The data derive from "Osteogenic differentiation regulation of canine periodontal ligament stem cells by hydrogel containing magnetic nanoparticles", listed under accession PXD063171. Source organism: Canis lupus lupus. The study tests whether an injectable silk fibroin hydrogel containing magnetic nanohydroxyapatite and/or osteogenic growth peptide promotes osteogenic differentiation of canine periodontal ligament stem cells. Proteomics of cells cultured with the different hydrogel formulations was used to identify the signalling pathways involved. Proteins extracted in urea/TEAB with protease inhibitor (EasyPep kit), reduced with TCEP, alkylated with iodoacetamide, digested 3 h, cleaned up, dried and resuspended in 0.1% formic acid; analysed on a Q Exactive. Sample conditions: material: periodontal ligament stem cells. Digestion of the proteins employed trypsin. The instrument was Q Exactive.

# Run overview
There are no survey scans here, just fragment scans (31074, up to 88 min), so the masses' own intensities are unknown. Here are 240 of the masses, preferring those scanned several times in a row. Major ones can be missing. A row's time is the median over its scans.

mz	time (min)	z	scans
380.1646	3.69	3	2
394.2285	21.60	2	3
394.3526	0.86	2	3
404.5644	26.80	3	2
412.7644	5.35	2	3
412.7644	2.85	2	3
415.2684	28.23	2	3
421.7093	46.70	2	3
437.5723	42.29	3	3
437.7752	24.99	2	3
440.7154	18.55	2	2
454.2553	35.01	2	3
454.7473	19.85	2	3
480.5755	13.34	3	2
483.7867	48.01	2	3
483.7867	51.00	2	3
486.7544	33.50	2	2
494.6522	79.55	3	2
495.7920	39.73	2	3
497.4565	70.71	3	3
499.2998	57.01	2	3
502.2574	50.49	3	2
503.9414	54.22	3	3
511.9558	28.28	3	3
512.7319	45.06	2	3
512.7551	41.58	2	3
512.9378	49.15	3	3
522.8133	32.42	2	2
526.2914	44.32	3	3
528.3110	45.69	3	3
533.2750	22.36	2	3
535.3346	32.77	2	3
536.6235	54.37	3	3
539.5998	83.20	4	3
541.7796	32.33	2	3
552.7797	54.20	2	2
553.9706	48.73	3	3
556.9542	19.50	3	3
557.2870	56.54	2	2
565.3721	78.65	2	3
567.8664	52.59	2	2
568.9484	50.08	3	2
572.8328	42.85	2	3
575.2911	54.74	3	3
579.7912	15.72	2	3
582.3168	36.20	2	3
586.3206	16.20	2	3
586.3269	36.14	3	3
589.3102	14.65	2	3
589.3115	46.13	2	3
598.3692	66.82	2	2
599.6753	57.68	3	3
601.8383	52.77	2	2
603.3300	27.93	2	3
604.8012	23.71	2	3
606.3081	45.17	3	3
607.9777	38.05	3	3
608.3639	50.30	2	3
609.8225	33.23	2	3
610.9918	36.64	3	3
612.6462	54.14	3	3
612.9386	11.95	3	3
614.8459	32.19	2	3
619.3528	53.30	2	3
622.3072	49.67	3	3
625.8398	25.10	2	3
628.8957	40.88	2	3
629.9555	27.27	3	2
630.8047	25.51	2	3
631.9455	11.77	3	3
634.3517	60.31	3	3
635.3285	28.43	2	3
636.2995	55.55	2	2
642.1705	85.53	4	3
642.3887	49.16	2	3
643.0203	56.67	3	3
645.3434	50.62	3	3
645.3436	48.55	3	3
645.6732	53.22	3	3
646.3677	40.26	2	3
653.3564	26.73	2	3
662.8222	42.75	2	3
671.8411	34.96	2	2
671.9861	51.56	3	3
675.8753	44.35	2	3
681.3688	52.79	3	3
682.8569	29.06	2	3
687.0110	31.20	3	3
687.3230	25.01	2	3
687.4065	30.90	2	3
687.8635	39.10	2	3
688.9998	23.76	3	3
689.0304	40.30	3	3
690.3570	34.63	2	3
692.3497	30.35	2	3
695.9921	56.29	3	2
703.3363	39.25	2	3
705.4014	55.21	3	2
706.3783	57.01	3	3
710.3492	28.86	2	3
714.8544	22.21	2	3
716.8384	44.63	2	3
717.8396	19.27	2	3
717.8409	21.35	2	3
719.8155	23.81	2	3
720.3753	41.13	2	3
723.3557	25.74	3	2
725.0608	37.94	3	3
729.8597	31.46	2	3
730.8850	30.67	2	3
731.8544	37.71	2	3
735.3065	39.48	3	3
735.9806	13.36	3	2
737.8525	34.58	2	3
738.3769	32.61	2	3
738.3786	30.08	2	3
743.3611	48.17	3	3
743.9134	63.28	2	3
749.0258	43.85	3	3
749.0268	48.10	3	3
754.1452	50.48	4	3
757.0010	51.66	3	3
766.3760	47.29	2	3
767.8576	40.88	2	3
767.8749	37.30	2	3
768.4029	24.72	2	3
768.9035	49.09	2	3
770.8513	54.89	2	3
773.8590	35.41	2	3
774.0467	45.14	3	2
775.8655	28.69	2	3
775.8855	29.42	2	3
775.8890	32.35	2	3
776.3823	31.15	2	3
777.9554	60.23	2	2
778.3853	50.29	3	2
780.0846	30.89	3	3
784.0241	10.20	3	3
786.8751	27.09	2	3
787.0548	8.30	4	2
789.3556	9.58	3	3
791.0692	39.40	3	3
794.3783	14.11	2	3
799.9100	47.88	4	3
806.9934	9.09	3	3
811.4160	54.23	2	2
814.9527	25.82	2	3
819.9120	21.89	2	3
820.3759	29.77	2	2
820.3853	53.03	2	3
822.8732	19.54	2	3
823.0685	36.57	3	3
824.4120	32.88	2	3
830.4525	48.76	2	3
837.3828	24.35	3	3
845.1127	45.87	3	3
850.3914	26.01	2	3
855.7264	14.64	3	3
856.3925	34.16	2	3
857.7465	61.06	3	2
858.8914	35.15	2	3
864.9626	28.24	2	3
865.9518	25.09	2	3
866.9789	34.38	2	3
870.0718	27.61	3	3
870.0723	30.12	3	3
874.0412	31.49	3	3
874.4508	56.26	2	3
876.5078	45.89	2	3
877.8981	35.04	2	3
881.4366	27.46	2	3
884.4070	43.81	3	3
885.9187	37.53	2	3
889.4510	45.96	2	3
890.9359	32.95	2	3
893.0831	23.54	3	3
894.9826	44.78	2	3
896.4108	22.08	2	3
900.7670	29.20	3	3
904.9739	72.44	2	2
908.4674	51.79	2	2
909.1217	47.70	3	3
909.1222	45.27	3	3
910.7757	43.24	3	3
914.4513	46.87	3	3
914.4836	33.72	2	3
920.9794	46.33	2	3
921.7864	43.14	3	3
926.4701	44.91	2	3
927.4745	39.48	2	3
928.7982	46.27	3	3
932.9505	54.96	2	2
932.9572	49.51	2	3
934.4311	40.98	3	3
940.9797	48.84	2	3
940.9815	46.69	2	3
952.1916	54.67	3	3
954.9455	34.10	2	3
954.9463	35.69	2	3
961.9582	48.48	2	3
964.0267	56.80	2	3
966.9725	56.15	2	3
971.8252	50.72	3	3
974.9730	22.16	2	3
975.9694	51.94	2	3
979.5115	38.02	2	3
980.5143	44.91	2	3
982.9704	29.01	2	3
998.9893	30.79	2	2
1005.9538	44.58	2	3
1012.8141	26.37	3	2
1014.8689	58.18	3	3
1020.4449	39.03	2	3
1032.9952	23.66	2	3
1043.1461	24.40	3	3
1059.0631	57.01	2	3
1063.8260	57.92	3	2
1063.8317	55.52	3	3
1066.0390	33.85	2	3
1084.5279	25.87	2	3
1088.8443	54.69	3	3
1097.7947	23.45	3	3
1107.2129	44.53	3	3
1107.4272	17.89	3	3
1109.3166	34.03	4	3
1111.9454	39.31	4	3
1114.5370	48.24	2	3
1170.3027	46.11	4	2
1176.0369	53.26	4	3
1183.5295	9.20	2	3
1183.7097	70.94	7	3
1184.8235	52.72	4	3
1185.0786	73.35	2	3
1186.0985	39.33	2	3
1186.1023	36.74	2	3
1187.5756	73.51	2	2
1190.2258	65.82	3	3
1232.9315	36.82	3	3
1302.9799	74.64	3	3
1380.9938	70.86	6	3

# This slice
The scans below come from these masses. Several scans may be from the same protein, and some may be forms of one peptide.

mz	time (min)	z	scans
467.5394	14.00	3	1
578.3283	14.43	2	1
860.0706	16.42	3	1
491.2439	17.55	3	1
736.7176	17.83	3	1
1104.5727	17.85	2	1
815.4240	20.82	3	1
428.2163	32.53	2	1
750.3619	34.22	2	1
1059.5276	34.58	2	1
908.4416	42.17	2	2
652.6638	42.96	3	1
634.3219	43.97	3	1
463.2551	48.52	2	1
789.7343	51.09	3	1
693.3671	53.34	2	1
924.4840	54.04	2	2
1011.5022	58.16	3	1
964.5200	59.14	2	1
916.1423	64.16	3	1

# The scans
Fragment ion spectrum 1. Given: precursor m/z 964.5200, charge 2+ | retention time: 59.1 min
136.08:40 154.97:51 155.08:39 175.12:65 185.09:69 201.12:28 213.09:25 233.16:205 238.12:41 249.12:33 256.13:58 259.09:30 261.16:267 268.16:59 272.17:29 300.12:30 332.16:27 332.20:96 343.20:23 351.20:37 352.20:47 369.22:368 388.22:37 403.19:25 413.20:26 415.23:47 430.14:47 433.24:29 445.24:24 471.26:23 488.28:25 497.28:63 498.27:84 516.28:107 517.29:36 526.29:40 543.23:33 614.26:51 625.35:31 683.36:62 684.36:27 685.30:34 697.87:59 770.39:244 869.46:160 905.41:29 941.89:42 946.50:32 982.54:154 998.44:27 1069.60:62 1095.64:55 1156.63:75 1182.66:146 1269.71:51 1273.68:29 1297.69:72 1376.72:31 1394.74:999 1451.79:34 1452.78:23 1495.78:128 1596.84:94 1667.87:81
Putative peptide: not identified

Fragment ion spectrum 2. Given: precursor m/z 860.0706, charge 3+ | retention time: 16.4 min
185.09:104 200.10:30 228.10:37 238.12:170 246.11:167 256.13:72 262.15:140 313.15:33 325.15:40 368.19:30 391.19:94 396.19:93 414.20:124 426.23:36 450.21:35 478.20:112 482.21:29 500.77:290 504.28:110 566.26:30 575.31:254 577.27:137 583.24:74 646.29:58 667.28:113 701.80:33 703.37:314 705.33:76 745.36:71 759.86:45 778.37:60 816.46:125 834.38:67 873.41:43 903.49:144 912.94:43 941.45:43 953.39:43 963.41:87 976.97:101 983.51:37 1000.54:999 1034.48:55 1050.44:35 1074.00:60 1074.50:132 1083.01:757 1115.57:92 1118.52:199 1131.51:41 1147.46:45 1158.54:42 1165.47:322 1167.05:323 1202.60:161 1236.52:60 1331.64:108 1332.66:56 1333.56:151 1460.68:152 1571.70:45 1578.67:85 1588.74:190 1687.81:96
Putative peptide: TGSPAPDAGHVQEESDPSLQALESR
Confidence: 99%
Source protein: Aminoacyl tRNA synthase complex-interacting multifunctional protein 2 (AIMP2, A0A8C0NVS1)
Assigned peaks: 185.09 is int(SP), 200.10 is int(QA), 228.10 is b3-H2O, 238.12 is int(SPA-H2O), 246.11 is b3, 256.13 is int(SPA), 262.15 is y2, 313.15 is int(GSPA), 325.15 is b4-H2O, 391.19 is y3, 396.19 is b5-H2O, 414.20 is b5, 426.23 is int(PSLQ), 478.20 is int(PDAGH), 500.77 is y9++, 504.28 is y4, 575.31 is y5, 577.27 is int(PDAGHV), 703.37 is y6, 778.37 is y22+++, 816.46 is y7, 903.49 is y8, 912.94 is y16++, 941.45 is y17++, 976.97 is y18++, 983.51 is y9-NH3, 1000.54 is y9, 1034.48 is y19++, 1074.00 is y20-H2O++, 1074.50 is y20-NH3++, 1083.01 is y20++, 1115.57 is y10, 1118.52 is b12, 1158.54 is y22-NH3++, 1167.05 is y22++, 1202.60 is y11, 1331.64 is y12, 1460.68 is y13, 1571.70 is y14-NH3, 1578.67 is b16, 1588.74 is y14, 1687.81 is y15

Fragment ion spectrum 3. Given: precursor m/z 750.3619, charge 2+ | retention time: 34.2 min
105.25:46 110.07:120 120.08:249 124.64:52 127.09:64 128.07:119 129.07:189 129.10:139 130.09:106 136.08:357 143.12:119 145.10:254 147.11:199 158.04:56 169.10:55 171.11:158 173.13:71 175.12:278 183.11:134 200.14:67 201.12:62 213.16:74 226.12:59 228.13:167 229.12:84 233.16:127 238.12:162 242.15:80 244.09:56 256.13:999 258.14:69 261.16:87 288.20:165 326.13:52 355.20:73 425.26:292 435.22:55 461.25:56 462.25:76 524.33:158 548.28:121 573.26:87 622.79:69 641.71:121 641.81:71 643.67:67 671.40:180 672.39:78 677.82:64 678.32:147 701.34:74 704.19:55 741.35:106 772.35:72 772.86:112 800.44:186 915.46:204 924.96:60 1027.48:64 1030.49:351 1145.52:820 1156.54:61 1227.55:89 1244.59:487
Putative peptide: (+27.99)-VQVDDDEFVHLR
Confidence: 85%
Source protein: Cystatin B (CSTB, A0A8C0PP51)
Assigned peaks: 110.07 is immonium H, 120.08 is immonium F, 128.07 is b1, 175.12 is y1, 228.13 is a2, 238.12 is b2-H2O, 256.13 is b2, 288.20 is y2, 355.20 is b3, 425.26 is y3, 524.33 is y4, 573.26 is y9++, 671.40 is y5, 677.82 is y11-H2O++, 678.32 is y11-NH3++, 741.35 is parent-H2O++, 800.44 is y6, 915.46 is y7, 1030.49 is y8, 1145.52 is y9, 1227.55 is y10-NH3, 1244.59 is y10

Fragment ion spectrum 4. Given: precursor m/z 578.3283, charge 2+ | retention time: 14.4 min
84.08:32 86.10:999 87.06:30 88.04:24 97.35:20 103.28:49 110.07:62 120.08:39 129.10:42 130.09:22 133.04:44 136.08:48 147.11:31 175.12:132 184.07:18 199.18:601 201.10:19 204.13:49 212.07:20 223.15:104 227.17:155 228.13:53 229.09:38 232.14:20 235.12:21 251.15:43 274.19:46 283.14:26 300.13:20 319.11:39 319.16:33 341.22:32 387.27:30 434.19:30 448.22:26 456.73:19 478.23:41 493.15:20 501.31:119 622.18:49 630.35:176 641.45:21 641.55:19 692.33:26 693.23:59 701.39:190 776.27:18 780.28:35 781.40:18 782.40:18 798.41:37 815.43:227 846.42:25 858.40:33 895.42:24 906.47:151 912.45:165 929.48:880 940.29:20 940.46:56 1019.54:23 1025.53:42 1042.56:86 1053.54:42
Putative peptide: IINNAENLVR
Confidence: 99%
Source protein: Phosphoserine aminotransferase (PSAT1, A0A8P0S7H0)
Assigned peaks: 86.10 is immonium L/I, 87.06 is immonium N, 175.12 is y1, 199.18 is a2, 201.10 is int(NN-CO), 227.17 is b2, 228.13 is int(IN), 229.09 is int(NN), 274.19 is y2, 300.13 is int(NNA), 341.22 is b3, 387.27 is y3, 456.73 is y8-NH3++, 501.31 is y4, 630.35 is y5, 701.39 is y6, 798.41 is y7-NH3, 815.43 is y7, 912.45 is y8-NH3, 929.48 is y8, 1025.53 is y9-NH3, 1042.56 is y9

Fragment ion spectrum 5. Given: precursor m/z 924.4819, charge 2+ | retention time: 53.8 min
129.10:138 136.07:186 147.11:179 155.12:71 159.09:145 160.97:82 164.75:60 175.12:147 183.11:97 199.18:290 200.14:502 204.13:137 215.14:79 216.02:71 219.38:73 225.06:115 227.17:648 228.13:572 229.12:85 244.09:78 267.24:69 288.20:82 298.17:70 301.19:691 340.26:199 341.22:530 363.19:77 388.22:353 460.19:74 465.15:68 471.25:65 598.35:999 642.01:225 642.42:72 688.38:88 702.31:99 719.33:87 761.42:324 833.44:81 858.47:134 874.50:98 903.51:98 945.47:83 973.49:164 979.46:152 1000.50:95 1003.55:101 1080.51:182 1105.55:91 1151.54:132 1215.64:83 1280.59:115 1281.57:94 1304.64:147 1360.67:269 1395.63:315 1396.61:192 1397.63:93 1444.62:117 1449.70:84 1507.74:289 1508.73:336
Putative peptide: NLLFGGENELYPLSPGK
Confidence: 99%
Source protein: Oxysterol-binding protein (OSBPL5, A0A8C0RTR7)
Assigned peaks: 129.10 is y1-H2O, 136.07 is immonium Y, 147.11 is y1, 199.18 is int(LL-CO), 200.14 is a2, 204.13 is y2, 227.17 is int(LL), 228.13 is b2, 244.09 is int(EN), 298.17 is int(PLS), 301.19 is y3, 341.22 is b3, 388.22 is y4, 598.35 is y6, 761.42 is y7, 874.50 is y8, 1003.55 is y9, 1360.67 is y13, 1507.74 is y14

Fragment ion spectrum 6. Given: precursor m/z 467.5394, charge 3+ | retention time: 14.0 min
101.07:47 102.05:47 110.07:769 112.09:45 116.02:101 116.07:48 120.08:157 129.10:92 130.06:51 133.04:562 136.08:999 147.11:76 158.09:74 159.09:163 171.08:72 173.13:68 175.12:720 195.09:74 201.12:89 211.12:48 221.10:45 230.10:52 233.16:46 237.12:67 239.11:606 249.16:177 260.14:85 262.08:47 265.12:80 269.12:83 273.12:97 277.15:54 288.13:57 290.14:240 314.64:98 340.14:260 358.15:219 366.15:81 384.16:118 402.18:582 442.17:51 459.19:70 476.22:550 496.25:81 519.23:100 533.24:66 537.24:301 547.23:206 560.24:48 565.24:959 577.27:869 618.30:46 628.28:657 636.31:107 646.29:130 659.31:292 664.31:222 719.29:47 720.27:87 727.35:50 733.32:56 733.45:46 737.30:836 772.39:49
Putative peptide: HTYYVC(+57.02)TWDR
Confidence: 99%
Source protein: Myeloid associated differentiation marker (MYADM, J9NYK7)
Assigned peaks: 110.07 is immonium H, 112.09 is immonium R-NH3, 133.04 is immonium C(cam), 136.08 is immonium Y, 158.09 is y1-NH3, 159.09 is immonium W, 175.12 is y1, 211.12 is a2, 221.10 is b2-H2O, 230.10 is y3-NH3++, 237.12 is int(TY-CO), 239.11 is b2, 260.14 is int(TW-CO), 262.08 is int(C(+57.02)T), 265.12 is int(TY), 273.12 is y2-NH3, 288.13 is int(TW), 290.14 is y2, 384.16 is b3-H2O, 402.18 is b3, 459.19 is y3-NH3, 476.22 is y3, 537.24 is a4, 547.23 is b4-H2O, 560.24 is y4-NH3, 565.24 is b4, 577.27 is y4, 636.31 is a5, 646.29 is b5-H2O, 664.31 is b5, 719.29 is y5-H2O, 720.27 is y5-NH3, 737.30 is y5

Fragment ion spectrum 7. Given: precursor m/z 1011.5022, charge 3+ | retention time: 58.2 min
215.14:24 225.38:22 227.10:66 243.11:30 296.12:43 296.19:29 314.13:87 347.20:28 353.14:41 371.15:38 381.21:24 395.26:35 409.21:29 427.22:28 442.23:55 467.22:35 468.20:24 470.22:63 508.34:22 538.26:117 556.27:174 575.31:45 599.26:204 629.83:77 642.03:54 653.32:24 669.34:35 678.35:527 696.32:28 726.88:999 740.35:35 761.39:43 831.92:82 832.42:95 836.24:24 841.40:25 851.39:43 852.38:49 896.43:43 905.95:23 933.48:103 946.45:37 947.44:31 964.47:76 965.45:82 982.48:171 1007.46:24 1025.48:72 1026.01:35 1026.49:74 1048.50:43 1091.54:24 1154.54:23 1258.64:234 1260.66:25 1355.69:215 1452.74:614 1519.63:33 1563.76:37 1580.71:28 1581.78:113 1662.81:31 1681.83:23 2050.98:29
Putative peptide: ELQNAPDTIPESGVEPPPLDTAWVEATR
Confidence: 90%
Source protein: COP9 signalosome complex subunit 1 (A0A8C0NV76)
Assigned peaks: 215.14 is a2, 227.10 is int(PE), 243.11 is int(QN), 296.12 is int(PDT-H2O), 314.13 is int(PDT), 347.20 is y3, 371.15 is int(PESG), 467.22 is b4-H2O, 468.20 is b4-NH3, 470.22 is int(PESGV), 538.26 is b5-H2O, 556.27 is b5, 575.31 is y5, 599.26 is int(PESGVE), 629.83 is y11++, 653.32 is b6, 669.34 is y12-H2O++, 678.35 is y12++, 726.88 is y13++, 761.39 is y6, 831.92 is y15-H2O++, 832.42 is y7, 851.39 is b8-H2O, 933.48 is y8, 964.47 is b9-H2O, 965.45 is b9-NH3, 982.48 is b9, 1026.01 is y19++, 1048.50 is y9, 1258.64 is y11, 1355.69 is y12, 1452.74 is y13, 1563.76 is y14-H2O, 1581.78 is y14, 2050.98 is y19

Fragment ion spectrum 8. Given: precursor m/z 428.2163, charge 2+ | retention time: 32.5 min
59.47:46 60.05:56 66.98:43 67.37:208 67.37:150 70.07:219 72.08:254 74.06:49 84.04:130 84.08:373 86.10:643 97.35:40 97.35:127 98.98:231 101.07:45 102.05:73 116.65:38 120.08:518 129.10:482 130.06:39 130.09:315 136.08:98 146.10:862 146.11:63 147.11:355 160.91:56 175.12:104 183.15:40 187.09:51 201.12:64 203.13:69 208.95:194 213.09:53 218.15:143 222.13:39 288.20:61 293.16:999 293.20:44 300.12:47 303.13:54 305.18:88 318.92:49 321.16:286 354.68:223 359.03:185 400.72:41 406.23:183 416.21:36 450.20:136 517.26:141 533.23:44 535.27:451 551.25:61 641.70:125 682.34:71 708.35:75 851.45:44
Putative peptide: (+26.02)-FFETSAK
Confidence: 80%
Source protein: Ras-related protein Rab-10 (RAB10, P24409) (or a close relative), if the peptide is right
Assigned peaks: 60.05 is immonium S, 74.06 is immonium T, 84.04 is immonium E-H2O, 84.08 is immonium K-NH3, 102.05 is immonium E, 120.08 is immonium F, 129.10 is y1-H2O, 130.09 is y1-NH3, 146.10 is a1, 147.11 is y1, 201.12 is y2-NH3, 218.15 is y2, 293.16 is a2, 305.18 is y3, 321.16 is b2, 406.23 is y4, 450.20 is b3, 517.26 is y5-H2O, 533.23 is b4-H2O, 535.27 is y5, 551.25 is b4, 682.34 is y6

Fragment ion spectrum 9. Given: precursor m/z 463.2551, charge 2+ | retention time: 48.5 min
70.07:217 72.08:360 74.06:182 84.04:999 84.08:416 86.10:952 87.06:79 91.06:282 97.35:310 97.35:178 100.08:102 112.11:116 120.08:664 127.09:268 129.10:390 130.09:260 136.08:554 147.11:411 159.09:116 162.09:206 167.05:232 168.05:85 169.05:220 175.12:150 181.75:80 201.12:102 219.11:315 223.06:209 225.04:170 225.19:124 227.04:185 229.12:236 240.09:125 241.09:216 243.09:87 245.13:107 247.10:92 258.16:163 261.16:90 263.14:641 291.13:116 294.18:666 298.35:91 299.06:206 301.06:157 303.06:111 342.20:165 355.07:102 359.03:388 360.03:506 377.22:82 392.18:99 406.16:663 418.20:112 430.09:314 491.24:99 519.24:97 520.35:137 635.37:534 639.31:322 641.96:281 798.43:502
Putative peptide: (+26.02)-TYDLLFK
Confidence: 85%
Source protein: Ras-related protein Rab-10 (RAB10, P24409)
Assigned peaks: 74.06 is immonium T, 84.08 is immonium K-NH3, 86.10 is immonium L/I, 100.08 is a1, 120.08 is immonium F, 129.10 is y1-H2O, 130.09 is y1-NH3, 136.08 is immonium Y, 147.11 is y1, 263.14 is a2, 291.13 is b2, 294.18 is y2, 342.20 is int(DLL), 392.18 is int(YDL), 406.16 is b3, 491.24 is a4, 519.24 is b4, 520.35 is y4, 635.37 is y5, 798.43 is y6

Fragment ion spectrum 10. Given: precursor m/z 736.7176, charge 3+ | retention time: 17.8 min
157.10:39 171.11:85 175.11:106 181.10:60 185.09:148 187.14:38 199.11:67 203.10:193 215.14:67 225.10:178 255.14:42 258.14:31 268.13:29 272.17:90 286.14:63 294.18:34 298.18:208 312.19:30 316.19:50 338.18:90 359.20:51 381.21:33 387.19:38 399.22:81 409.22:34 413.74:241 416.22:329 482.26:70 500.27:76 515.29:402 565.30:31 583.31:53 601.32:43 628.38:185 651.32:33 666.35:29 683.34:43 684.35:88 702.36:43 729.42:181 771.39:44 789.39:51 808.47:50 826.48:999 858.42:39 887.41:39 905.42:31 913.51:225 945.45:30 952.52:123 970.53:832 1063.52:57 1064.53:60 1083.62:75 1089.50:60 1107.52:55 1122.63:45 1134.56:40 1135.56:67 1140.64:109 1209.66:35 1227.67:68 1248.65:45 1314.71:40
Putative peptide: TTITTTTSSSSGLGSPTIVGSPR
Confidence: 99%
Source protein: Myeloid associated differentiation marker (MYADM, J9NYK7)
Assigned peaks: 157.10 is int(VG), 171.11 is int(GL), 175.11 is a2, 181.10 is int(PT-H2O), 185.09 is b2-H2O, 187.14 is int(TI-CO), 199.11 is int(PT), 203.10 is b2, 215.14 is int(TI), 255.14 is y2-NH3, 258.14 is int(SGL), 268.13 is int(SPT-H2O), 272.17 is y2, 286.14 is int(SPT), 294.18 is int(PTI-H2O), 298.18 is b3-H2O, 312.19 is int(PTI), 316.19 is b3, 359.20 is y3, 399.22 is b4-H2O, 413.74 is y8++, 416.22 is y4, 500.27 is b5-H2O, 515.29 is y5, 601.32 is b6-H2O, 628.38 is y6, 702.36 is b7-H2O, 729.42 is y7, 789.39 is b8-H2O, 808.47 is y8-H2O, 826.48 is y8, 913.51 is y9, 952.52 is y10-H2O, 970.53 is y10, 1083.62 is y11, 1107.52 is b12-H2O, 1122.63 is y12-H2O, 1140.64 is y12, 1209.66 is y13-H2O, 1227.67 is y13

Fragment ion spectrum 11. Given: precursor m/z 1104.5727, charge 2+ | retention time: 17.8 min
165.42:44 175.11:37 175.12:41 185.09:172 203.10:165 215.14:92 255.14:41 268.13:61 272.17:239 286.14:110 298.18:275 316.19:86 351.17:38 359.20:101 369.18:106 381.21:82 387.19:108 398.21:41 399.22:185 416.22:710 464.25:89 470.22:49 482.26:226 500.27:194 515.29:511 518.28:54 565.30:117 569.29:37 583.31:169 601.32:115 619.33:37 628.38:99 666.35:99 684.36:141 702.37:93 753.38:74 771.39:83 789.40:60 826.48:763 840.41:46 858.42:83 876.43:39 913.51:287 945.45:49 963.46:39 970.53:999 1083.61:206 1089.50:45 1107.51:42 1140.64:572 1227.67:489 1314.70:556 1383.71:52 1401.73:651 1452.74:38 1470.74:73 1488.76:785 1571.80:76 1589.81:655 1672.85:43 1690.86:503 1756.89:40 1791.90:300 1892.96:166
Same neutral mass as scan 10, in a different charge state and at about the same time. Recurring here: scan 10's y5, y6, y8, y9, y10, y11, y12 and y13.
Putative peptide: TTITTTTSSSSGLGSPTIVGSPR
Confidence: 99%
Source protein: Myeloid associated differentiation marker (MYADM, J9NYK7)
Assigned peaks: 175.11 is a2, 175.12 is y1, 185.09 is b2-H2O, 203.10 is b2, 215.14 is int(TI), 255.14 is y2-NH3, 268.13 is int(SPT-H2O), 272.17 is y2, 286.14 is int(SPT), 298.18 is b3-H2O, 316.19 is b3, 359.20 is y3, 398.21 is y4-H2O, 399.22 is b4-H2O, 416.22 is y4, 500.27 is b5-H2O, 515.29 is y5, 518.28 is b5, 601.32 is b6-H2O, 619.33 is b6, 628.38 is y6, 702.37 is b7-H2O, 789.40 is b8-H2O, 826.48 is y8, 876.43 is b9-H2O, 913.51 is y9, 963.46 is b10-H2O, 970.53 is y10, 1083.61 is y11, 1107.51 is b12-H2O, 1140.64 is y12, 1227.67 is y13, 1314.70 is y14, 1383.71 is y15-H2O, 1401.73 is y15, 1470.74 is y16-H2O, 1488.76 is y16, 1571.80 is y17-H2O, 1589.81 is y17, 1672.85 is y18-H2O, 1690.86 is y18, 1791.90 is y19, 1892.96 is y20

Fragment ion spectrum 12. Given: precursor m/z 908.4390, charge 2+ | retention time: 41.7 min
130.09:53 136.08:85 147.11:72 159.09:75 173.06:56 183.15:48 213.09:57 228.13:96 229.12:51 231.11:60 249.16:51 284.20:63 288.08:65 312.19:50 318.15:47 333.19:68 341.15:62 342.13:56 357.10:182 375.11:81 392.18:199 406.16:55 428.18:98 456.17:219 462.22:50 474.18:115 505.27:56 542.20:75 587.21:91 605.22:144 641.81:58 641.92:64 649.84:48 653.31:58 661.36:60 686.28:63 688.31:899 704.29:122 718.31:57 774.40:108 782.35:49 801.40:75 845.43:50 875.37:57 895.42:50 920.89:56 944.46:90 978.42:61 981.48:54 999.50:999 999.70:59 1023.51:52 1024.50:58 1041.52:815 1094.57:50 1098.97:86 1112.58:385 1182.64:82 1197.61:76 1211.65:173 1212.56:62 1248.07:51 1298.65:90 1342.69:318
Putative peptide: DGDSVMVLPTIPEDEAK
Confidence: 99%
Source protein: Peroxiredoxin-6 (PRDX6, A0A8C0SEH4)
Assigned peaks: 130.09 is y1-NH3, 147.11 is y1, 173.06 is b2, 231.11 is int(VM), 288.08 is b3, 312.19 is int(LPT), 318.15 is int(SVM), 342.13 is int(PED), 357.10 is b4-H2O, 375.11 is b4, 456.17 is b5-H2O, 462.22 is y4, 474.18 is b5, 542.20 is int(PEDEA), 587.21 is b6-H2O, 605.22 is b6, 686.28 is b7-H2O, 688.31 is y6, 704.29 is b7, 801.40 is y7, 999.50 is y9, 1094.57 is y10-H2O, 1112.58 is y10, 1211.65 is y11, 1342.69 is y12

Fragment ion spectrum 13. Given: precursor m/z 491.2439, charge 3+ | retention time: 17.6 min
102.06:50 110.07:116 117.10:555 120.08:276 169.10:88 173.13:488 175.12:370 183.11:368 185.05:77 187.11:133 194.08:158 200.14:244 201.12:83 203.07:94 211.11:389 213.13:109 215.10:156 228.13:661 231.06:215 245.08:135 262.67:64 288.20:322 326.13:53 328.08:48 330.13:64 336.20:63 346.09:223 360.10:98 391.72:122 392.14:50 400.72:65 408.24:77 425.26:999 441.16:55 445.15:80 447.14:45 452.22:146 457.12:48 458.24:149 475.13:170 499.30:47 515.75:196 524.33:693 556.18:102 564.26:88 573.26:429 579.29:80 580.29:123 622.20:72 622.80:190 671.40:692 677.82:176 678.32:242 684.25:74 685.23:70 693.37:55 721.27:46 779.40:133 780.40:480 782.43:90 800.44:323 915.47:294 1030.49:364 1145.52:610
Relative to scan 3, this peptide measures about 28.00 Da lighter. Shared peaks include that scan's y3, y4, y5, y6, y7, y8, y9 and y9++. Shifted by that mass: scan 3's b2 to 228.13.
Putative peptide: VQVDDDEFVHLR
Confidence: 99%
Source protein: Cystatin B (CSTB, A0A8C0PP51)
Assigned peaks: 102.06 is immonium E, 110.07 is immonium H, 120.08 is immonium F, 175.12 is y1, 187.11 is int(VD-CO), 200.14 is a2, 203.07 is int(DD-CO), 211.11 is b2-NH3, 213.13 is y3++, 215.10 is int(VD), 228.13 is b2, 231.06 is int(DD), 245.08 is int(DE), 262.67 is y4++, 288.20 is y2, 330.13 is int(VDD), 336.20 is y5++, 346.09 is int(DDD), 360.10 is int(DDE), 391.72 is y6-H2O++, 392.14 is int(DEF), 400.72 is y6++, 408.24 is y3-NH3, 425.26 is y3, 445.15 is int(VDDD), 458.24 is y7++, 475.13 is int(DDDE), 515.75 is y8++, 524.33 is y4, 564.26 is y9-H2O++, 573.26 is y9++, 622.80 is y10++, 671.40 is y5, 677.82 is y11-H2O++, 678.32 is y11-NH3++, 782.43 is y6-H2O, 800.44 is y6, 915.47 is y7, 1030.49 is y8, 1145.52 is y9

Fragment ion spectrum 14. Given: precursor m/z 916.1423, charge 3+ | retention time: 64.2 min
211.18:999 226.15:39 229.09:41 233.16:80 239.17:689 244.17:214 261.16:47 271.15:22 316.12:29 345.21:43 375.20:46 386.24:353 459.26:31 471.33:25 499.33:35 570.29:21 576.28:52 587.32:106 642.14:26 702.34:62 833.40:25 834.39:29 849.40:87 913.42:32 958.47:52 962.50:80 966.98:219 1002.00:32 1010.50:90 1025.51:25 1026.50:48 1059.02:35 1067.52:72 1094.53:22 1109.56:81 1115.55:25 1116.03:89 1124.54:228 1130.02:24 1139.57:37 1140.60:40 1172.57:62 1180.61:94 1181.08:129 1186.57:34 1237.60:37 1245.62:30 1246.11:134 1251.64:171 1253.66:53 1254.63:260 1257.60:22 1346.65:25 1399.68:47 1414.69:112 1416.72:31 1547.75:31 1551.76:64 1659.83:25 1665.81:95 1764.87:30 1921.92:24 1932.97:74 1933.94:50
Putative peptide: unassigned

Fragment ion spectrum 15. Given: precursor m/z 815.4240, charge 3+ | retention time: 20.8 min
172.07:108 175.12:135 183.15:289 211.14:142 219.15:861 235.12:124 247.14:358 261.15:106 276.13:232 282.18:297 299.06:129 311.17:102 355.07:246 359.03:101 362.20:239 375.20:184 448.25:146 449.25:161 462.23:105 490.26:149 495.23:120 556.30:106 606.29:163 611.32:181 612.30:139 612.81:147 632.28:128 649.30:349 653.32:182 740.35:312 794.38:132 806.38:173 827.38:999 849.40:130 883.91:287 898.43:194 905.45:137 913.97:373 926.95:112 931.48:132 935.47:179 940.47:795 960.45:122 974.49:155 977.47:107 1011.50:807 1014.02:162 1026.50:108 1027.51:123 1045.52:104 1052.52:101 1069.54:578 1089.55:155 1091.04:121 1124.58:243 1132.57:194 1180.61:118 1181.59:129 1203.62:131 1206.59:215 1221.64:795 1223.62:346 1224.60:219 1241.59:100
Putative peptide: VFQSLPHENK(+43.01)PLALSSYQTNK
Confidence: 90%
Source protein: Cystatin B (CSTB, A0A8C0PP51)
Assigned peaks: 183.15 is int(LP-CO), 211.14 is int(LP), 219.15 is a2, 235.12 is int(PH), 247.14 is b2, 261.15 is y2, 276.13 is int(FQ), 282.18 is int(PLA), 362.20 is y3, 375.20 is b3, 462.23 is b4, 490.26 is y4, 611.32 is y11++, 612.30 is b10++, 612.81 is b10++ isotope, 653.32 is y5, 740.35 is y6, 827.38 is y7, 926.95 is y16-NH3++, 935.47 is y16++, 940.47 is y8, 1011.50 is y9, 1052.52 is b9, 1091.04 is y19-NH3++, 1124.58 is y10, 1203.62 is y11-H2O, 1206.59 is b10-NH3, 1221.64 is y11, 1223.62 is b10

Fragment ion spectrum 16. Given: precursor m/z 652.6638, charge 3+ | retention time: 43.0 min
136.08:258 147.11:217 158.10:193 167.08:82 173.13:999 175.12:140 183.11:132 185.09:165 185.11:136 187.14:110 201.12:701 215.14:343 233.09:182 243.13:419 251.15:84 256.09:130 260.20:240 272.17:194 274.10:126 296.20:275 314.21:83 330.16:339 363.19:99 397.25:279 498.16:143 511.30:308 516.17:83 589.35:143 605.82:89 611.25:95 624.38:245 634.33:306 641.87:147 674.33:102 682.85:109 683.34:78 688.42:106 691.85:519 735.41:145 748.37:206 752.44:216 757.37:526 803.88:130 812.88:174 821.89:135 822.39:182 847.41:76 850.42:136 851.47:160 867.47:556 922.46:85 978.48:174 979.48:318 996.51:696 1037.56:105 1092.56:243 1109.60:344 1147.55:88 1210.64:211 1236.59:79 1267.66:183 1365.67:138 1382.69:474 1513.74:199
Putative peptide: ISIEMN(+0.98)GTLEDQLNHLK
Confidence: 99%
Source protein: Actinin alpha 4 (ACTN4, A0A8C0N644)
Assigned peaks: 147.11 is y1, 173.13 is a2, 183.11 is b2-H2O, 187.14 is int(TL-CO), 201.12 is b2, 215.14 is int(TL), 243.13 is int(IE), 251.15 is int(HL), 256.09 is int(N(+0.98)GT-H2O), 260.20 is y2, 274.10 is int(N(+0.98)GT), 296.20 is b3-H2O, 314.21 is b3, 330.16 is int(SIE), 397.25 is y3, 511.30 is y4, 605.82 is y10++, 624.38 is y5, 634.33 is y11++, 682.85 is y12-H2O++, 683.34 is y12-NH3++, 691.85 is y12++, 735.41 is y6-NH3, 748.37 is y13-H2O++, 752.44 is y6, 757.37 is y13++, 812.88 is y14-H2O++, 821.89 is y14++, 822.39 is y14++ isotope, 867.47 is y7, 978.48 is y8-H2O, 979.48 is y8-NH3, 996.51 is y8, 1092.56 is y9-NH3, 1109.60 is y9, 1210.64 is y10, 1267.66 is y11, 1365.67 is y12-NH3, 1382.69 is y12, 1513.74 is y13

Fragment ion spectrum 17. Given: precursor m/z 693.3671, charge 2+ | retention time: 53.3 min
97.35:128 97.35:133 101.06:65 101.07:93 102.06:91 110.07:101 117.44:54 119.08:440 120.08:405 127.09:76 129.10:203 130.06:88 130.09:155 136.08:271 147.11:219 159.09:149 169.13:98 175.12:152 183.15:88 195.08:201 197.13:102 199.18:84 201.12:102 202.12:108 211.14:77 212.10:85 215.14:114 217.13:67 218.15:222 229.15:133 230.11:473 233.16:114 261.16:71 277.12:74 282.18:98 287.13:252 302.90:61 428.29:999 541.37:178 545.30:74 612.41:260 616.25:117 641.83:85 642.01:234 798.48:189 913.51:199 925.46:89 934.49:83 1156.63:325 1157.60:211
Putative peptide: TQGWDWALPLAK
Confidence: 99%
Source protein: Transmembrane protein 161A (TMEM161A, A0A8C0NB11)
Assigned peaks: 101.07 is immonium Q, 129.10 is y1-H2O, 130.09 is y1-NH3, 147.11 is y1, 159.09 is immonium W, 183.15 is int(LP-CO), 201.12 is y2-NH3, 202.12 is a2, 211.14 is int(LP), 212.10 is b2-H2O, 218.15 is y2, 230.11 is b2, 282.18 is int(ALP), 287.13 is b3, 428.29 is y4, 541.37 is y5, 612.41 is y6, 798.48 is y7, 913.51 is y8

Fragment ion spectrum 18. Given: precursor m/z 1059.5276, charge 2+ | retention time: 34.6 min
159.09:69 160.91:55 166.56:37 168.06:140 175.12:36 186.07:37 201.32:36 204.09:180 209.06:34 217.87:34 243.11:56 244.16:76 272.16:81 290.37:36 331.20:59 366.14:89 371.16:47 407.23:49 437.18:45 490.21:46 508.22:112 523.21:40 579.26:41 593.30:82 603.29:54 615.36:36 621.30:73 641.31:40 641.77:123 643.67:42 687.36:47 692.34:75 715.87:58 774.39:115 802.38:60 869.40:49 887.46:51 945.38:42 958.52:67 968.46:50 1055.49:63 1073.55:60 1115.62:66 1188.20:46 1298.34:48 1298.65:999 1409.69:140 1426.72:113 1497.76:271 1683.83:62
Putative peptide: LASYWAQPQDALSQEVSPK
Confidence: 99%
Source protein: Acylglycerol kinase, mitochondrial (AGK, A0A8C0MKV6)
Assigned peaks: 159.09 is immonium W, 244.16 is y2, 272.16 is b3, 331.20 is y3, 508.22 is int(ASYW), 593.30 is a5, 603.29 is b5-H2O, 621.30 is b5, 641.31 is y12-NH3++, 687.36 is y6, 692.34 is b6, 774.39 is y7, 802.38 is b7-H2O, 958.52 is y9, 1073.55 is y10, 1298.65 is y12, 1409.69 is y13-NH3, 1426.72 is y13, 1497.76 is y14, 1683.83 is y15

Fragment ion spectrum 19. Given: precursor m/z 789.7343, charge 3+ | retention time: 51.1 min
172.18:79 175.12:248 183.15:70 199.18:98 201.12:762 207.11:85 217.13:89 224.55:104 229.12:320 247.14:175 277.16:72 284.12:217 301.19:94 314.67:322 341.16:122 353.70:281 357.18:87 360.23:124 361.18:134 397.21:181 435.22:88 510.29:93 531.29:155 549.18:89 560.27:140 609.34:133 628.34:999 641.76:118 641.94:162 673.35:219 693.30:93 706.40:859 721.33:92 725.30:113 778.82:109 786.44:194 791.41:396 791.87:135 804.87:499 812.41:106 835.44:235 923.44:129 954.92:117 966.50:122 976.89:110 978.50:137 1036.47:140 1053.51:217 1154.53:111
Putative peptide: LPADIYLPGWSTSMEPPHSLR
Confidence: 99%
Source protein: E3 ubiquitin-protein ligase (MGRN1, A0A8C0ME61)
Assigned peaks: 175.12 is y1, 183.15 is a2, 284.12 is int(PAD), 341.16 is int(PGW), 353.70 is y6++, 397.21 is b4, 510.29 is b5, 560.27 is int(PADIY), 609.34 is y5, 673.35 is b6, 706.40 is y6, 786.44 is b7, 835.44 is y7, 966.50 is y8, 1036.47 is y9-NH3, 1053.51 is y9

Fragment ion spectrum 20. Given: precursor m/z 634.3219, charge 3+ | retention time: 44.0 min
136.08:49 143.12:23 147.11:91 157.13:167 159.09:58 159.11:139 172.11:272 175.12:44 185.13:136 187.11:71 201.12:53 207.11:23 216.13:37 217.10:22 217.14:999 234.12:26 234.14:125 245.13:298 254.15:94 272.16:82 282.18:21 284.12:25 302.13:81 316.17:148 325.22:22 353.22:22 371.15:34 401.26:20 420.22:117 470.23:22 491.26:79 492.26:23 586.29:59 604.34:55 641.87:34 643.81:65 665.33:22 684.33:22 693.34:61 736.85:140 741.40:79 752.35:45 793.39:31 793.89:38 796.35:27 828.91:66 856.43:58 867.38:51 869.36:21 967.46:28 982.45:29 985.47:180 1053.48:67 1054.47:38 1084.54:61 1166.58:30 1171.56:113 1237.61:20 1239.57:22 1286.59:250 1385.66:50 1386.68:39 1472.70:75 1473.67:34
Putative peptide: MIALSVDSVEDHLAWSK
Confidence: 99%
Source protein: Peroxiredoxin-6 (PRDX6, A0A8C0SEH4)
Assigned peaks: 147.11 is y1, 157.13 is int(IA-CO), 159.09 is immonium W, 159.11 is int(SV-CO), 185.13 is int(IA), 187.11 is int(SV), 201.12 is int(LS), 216.13 is y2-H2O, 217.14 is a2, 234.14 is y2, 245.13 is b2, 254.15 is int(ALS-H2O), 272.16 is int(ALS), 284.12 is int(SVD-H2O), 302.13 is int(SVD), 316.17 is b3, 420.22 is y3, 491.26 is y4, 586.29 is y10++, 604.34 is y5, 643.81 is y11++, 684.33 is y12-H2O++, 693.34 is y12++, 736.85 is y13++, 741.40 is y6, 793.39 is y14++, 828.91 is y15++, 856.43 is y7, 967.46 is y8-H2O, 985.47 is y8, 1084.54 is y9, 1171.56 is y10, 1286.59 is y11, 1385.66 is y12, 1472.70 is y13

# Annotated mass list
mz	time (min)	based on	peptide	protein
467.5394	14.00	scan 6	HTYYVC(+57.02)TWDR	MYADM
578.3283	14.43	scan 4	IINNAENLVR	PSAT1
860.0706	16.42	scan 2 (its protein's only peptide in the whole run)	TGSPAPDAGHVQEESDPSLQALESR	AIMP2 (rests on one peptide)
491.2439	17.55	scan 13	VQVDDDEFVHLR	CSTB
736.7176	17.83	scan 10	TTITTTTSSSSGLGSPTIVGSPR	MYADM
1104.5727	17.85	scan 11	TTITTTTSSSSGLGSPTIVGSPR	MYADM
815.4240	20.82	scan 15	VFQSLPHENK(+43.01)PLALSSYQTNK	CSTB
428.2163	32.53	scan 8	(+26.02)-FFETSAK (uncertain)	RAB10 (or a close relative), if the peptide is right
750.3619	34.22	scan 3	(+27.99)-VQVDDDEFVHLR	CSTB
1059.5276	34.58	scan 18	LASYWAQPQDALSQEVSPK	AGK
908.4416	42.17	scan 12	DGDSVMVLPTIPEDEAK	PRDX6
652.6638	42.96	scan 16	ISIEMN(+0.98)GTLEDQLNHLK	ACTN4
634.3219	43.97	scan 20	MIALSVDSVEDHLAWSK	PRDX6
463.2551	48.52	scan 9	(+26.02)-TYDLLFK	RAB10
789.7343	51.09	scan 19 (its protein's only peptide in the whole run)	LPADIYLPGWSTSMEPPHSLR	MGRN1 (rests on one peptide)
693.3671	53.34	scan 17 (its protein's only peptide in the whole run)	TQGWDWALPLAK	TMEM161A (rests on one peptide)
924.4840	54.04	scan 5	NLLFGGENELYPLSPGK	OSBPL5
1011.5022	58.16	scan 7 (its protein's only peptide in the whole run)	ELQNAPDTIPESGVEPPPLDTAWVEATR	COP9 signalosome complex subunit 1 (A0A8C0NV76) (rests on one peptide)
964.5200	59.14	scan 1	unknown	-
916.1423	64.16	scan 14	unknown	-

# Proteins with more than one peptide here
- Scans 3, 13 and 15: 2 peptides of Cystatin B (CSTB, A0A8C0PP51). These scans cover residues 57-89 of its 98 residues.
- Scans 6, 10 and 11: 2 peptides of Myeloid associated differentiation marker (MYADM, J9NYK7). These scans cover residues 8-30 and 283-292 of its 322 residues.
- Scans 12 and 20: 2 peptides of Peroxiredoxin-6 (PRDX6, A0A8C0SEH4). These scans cover residues 68-84 and 183-199 of its 239 residues.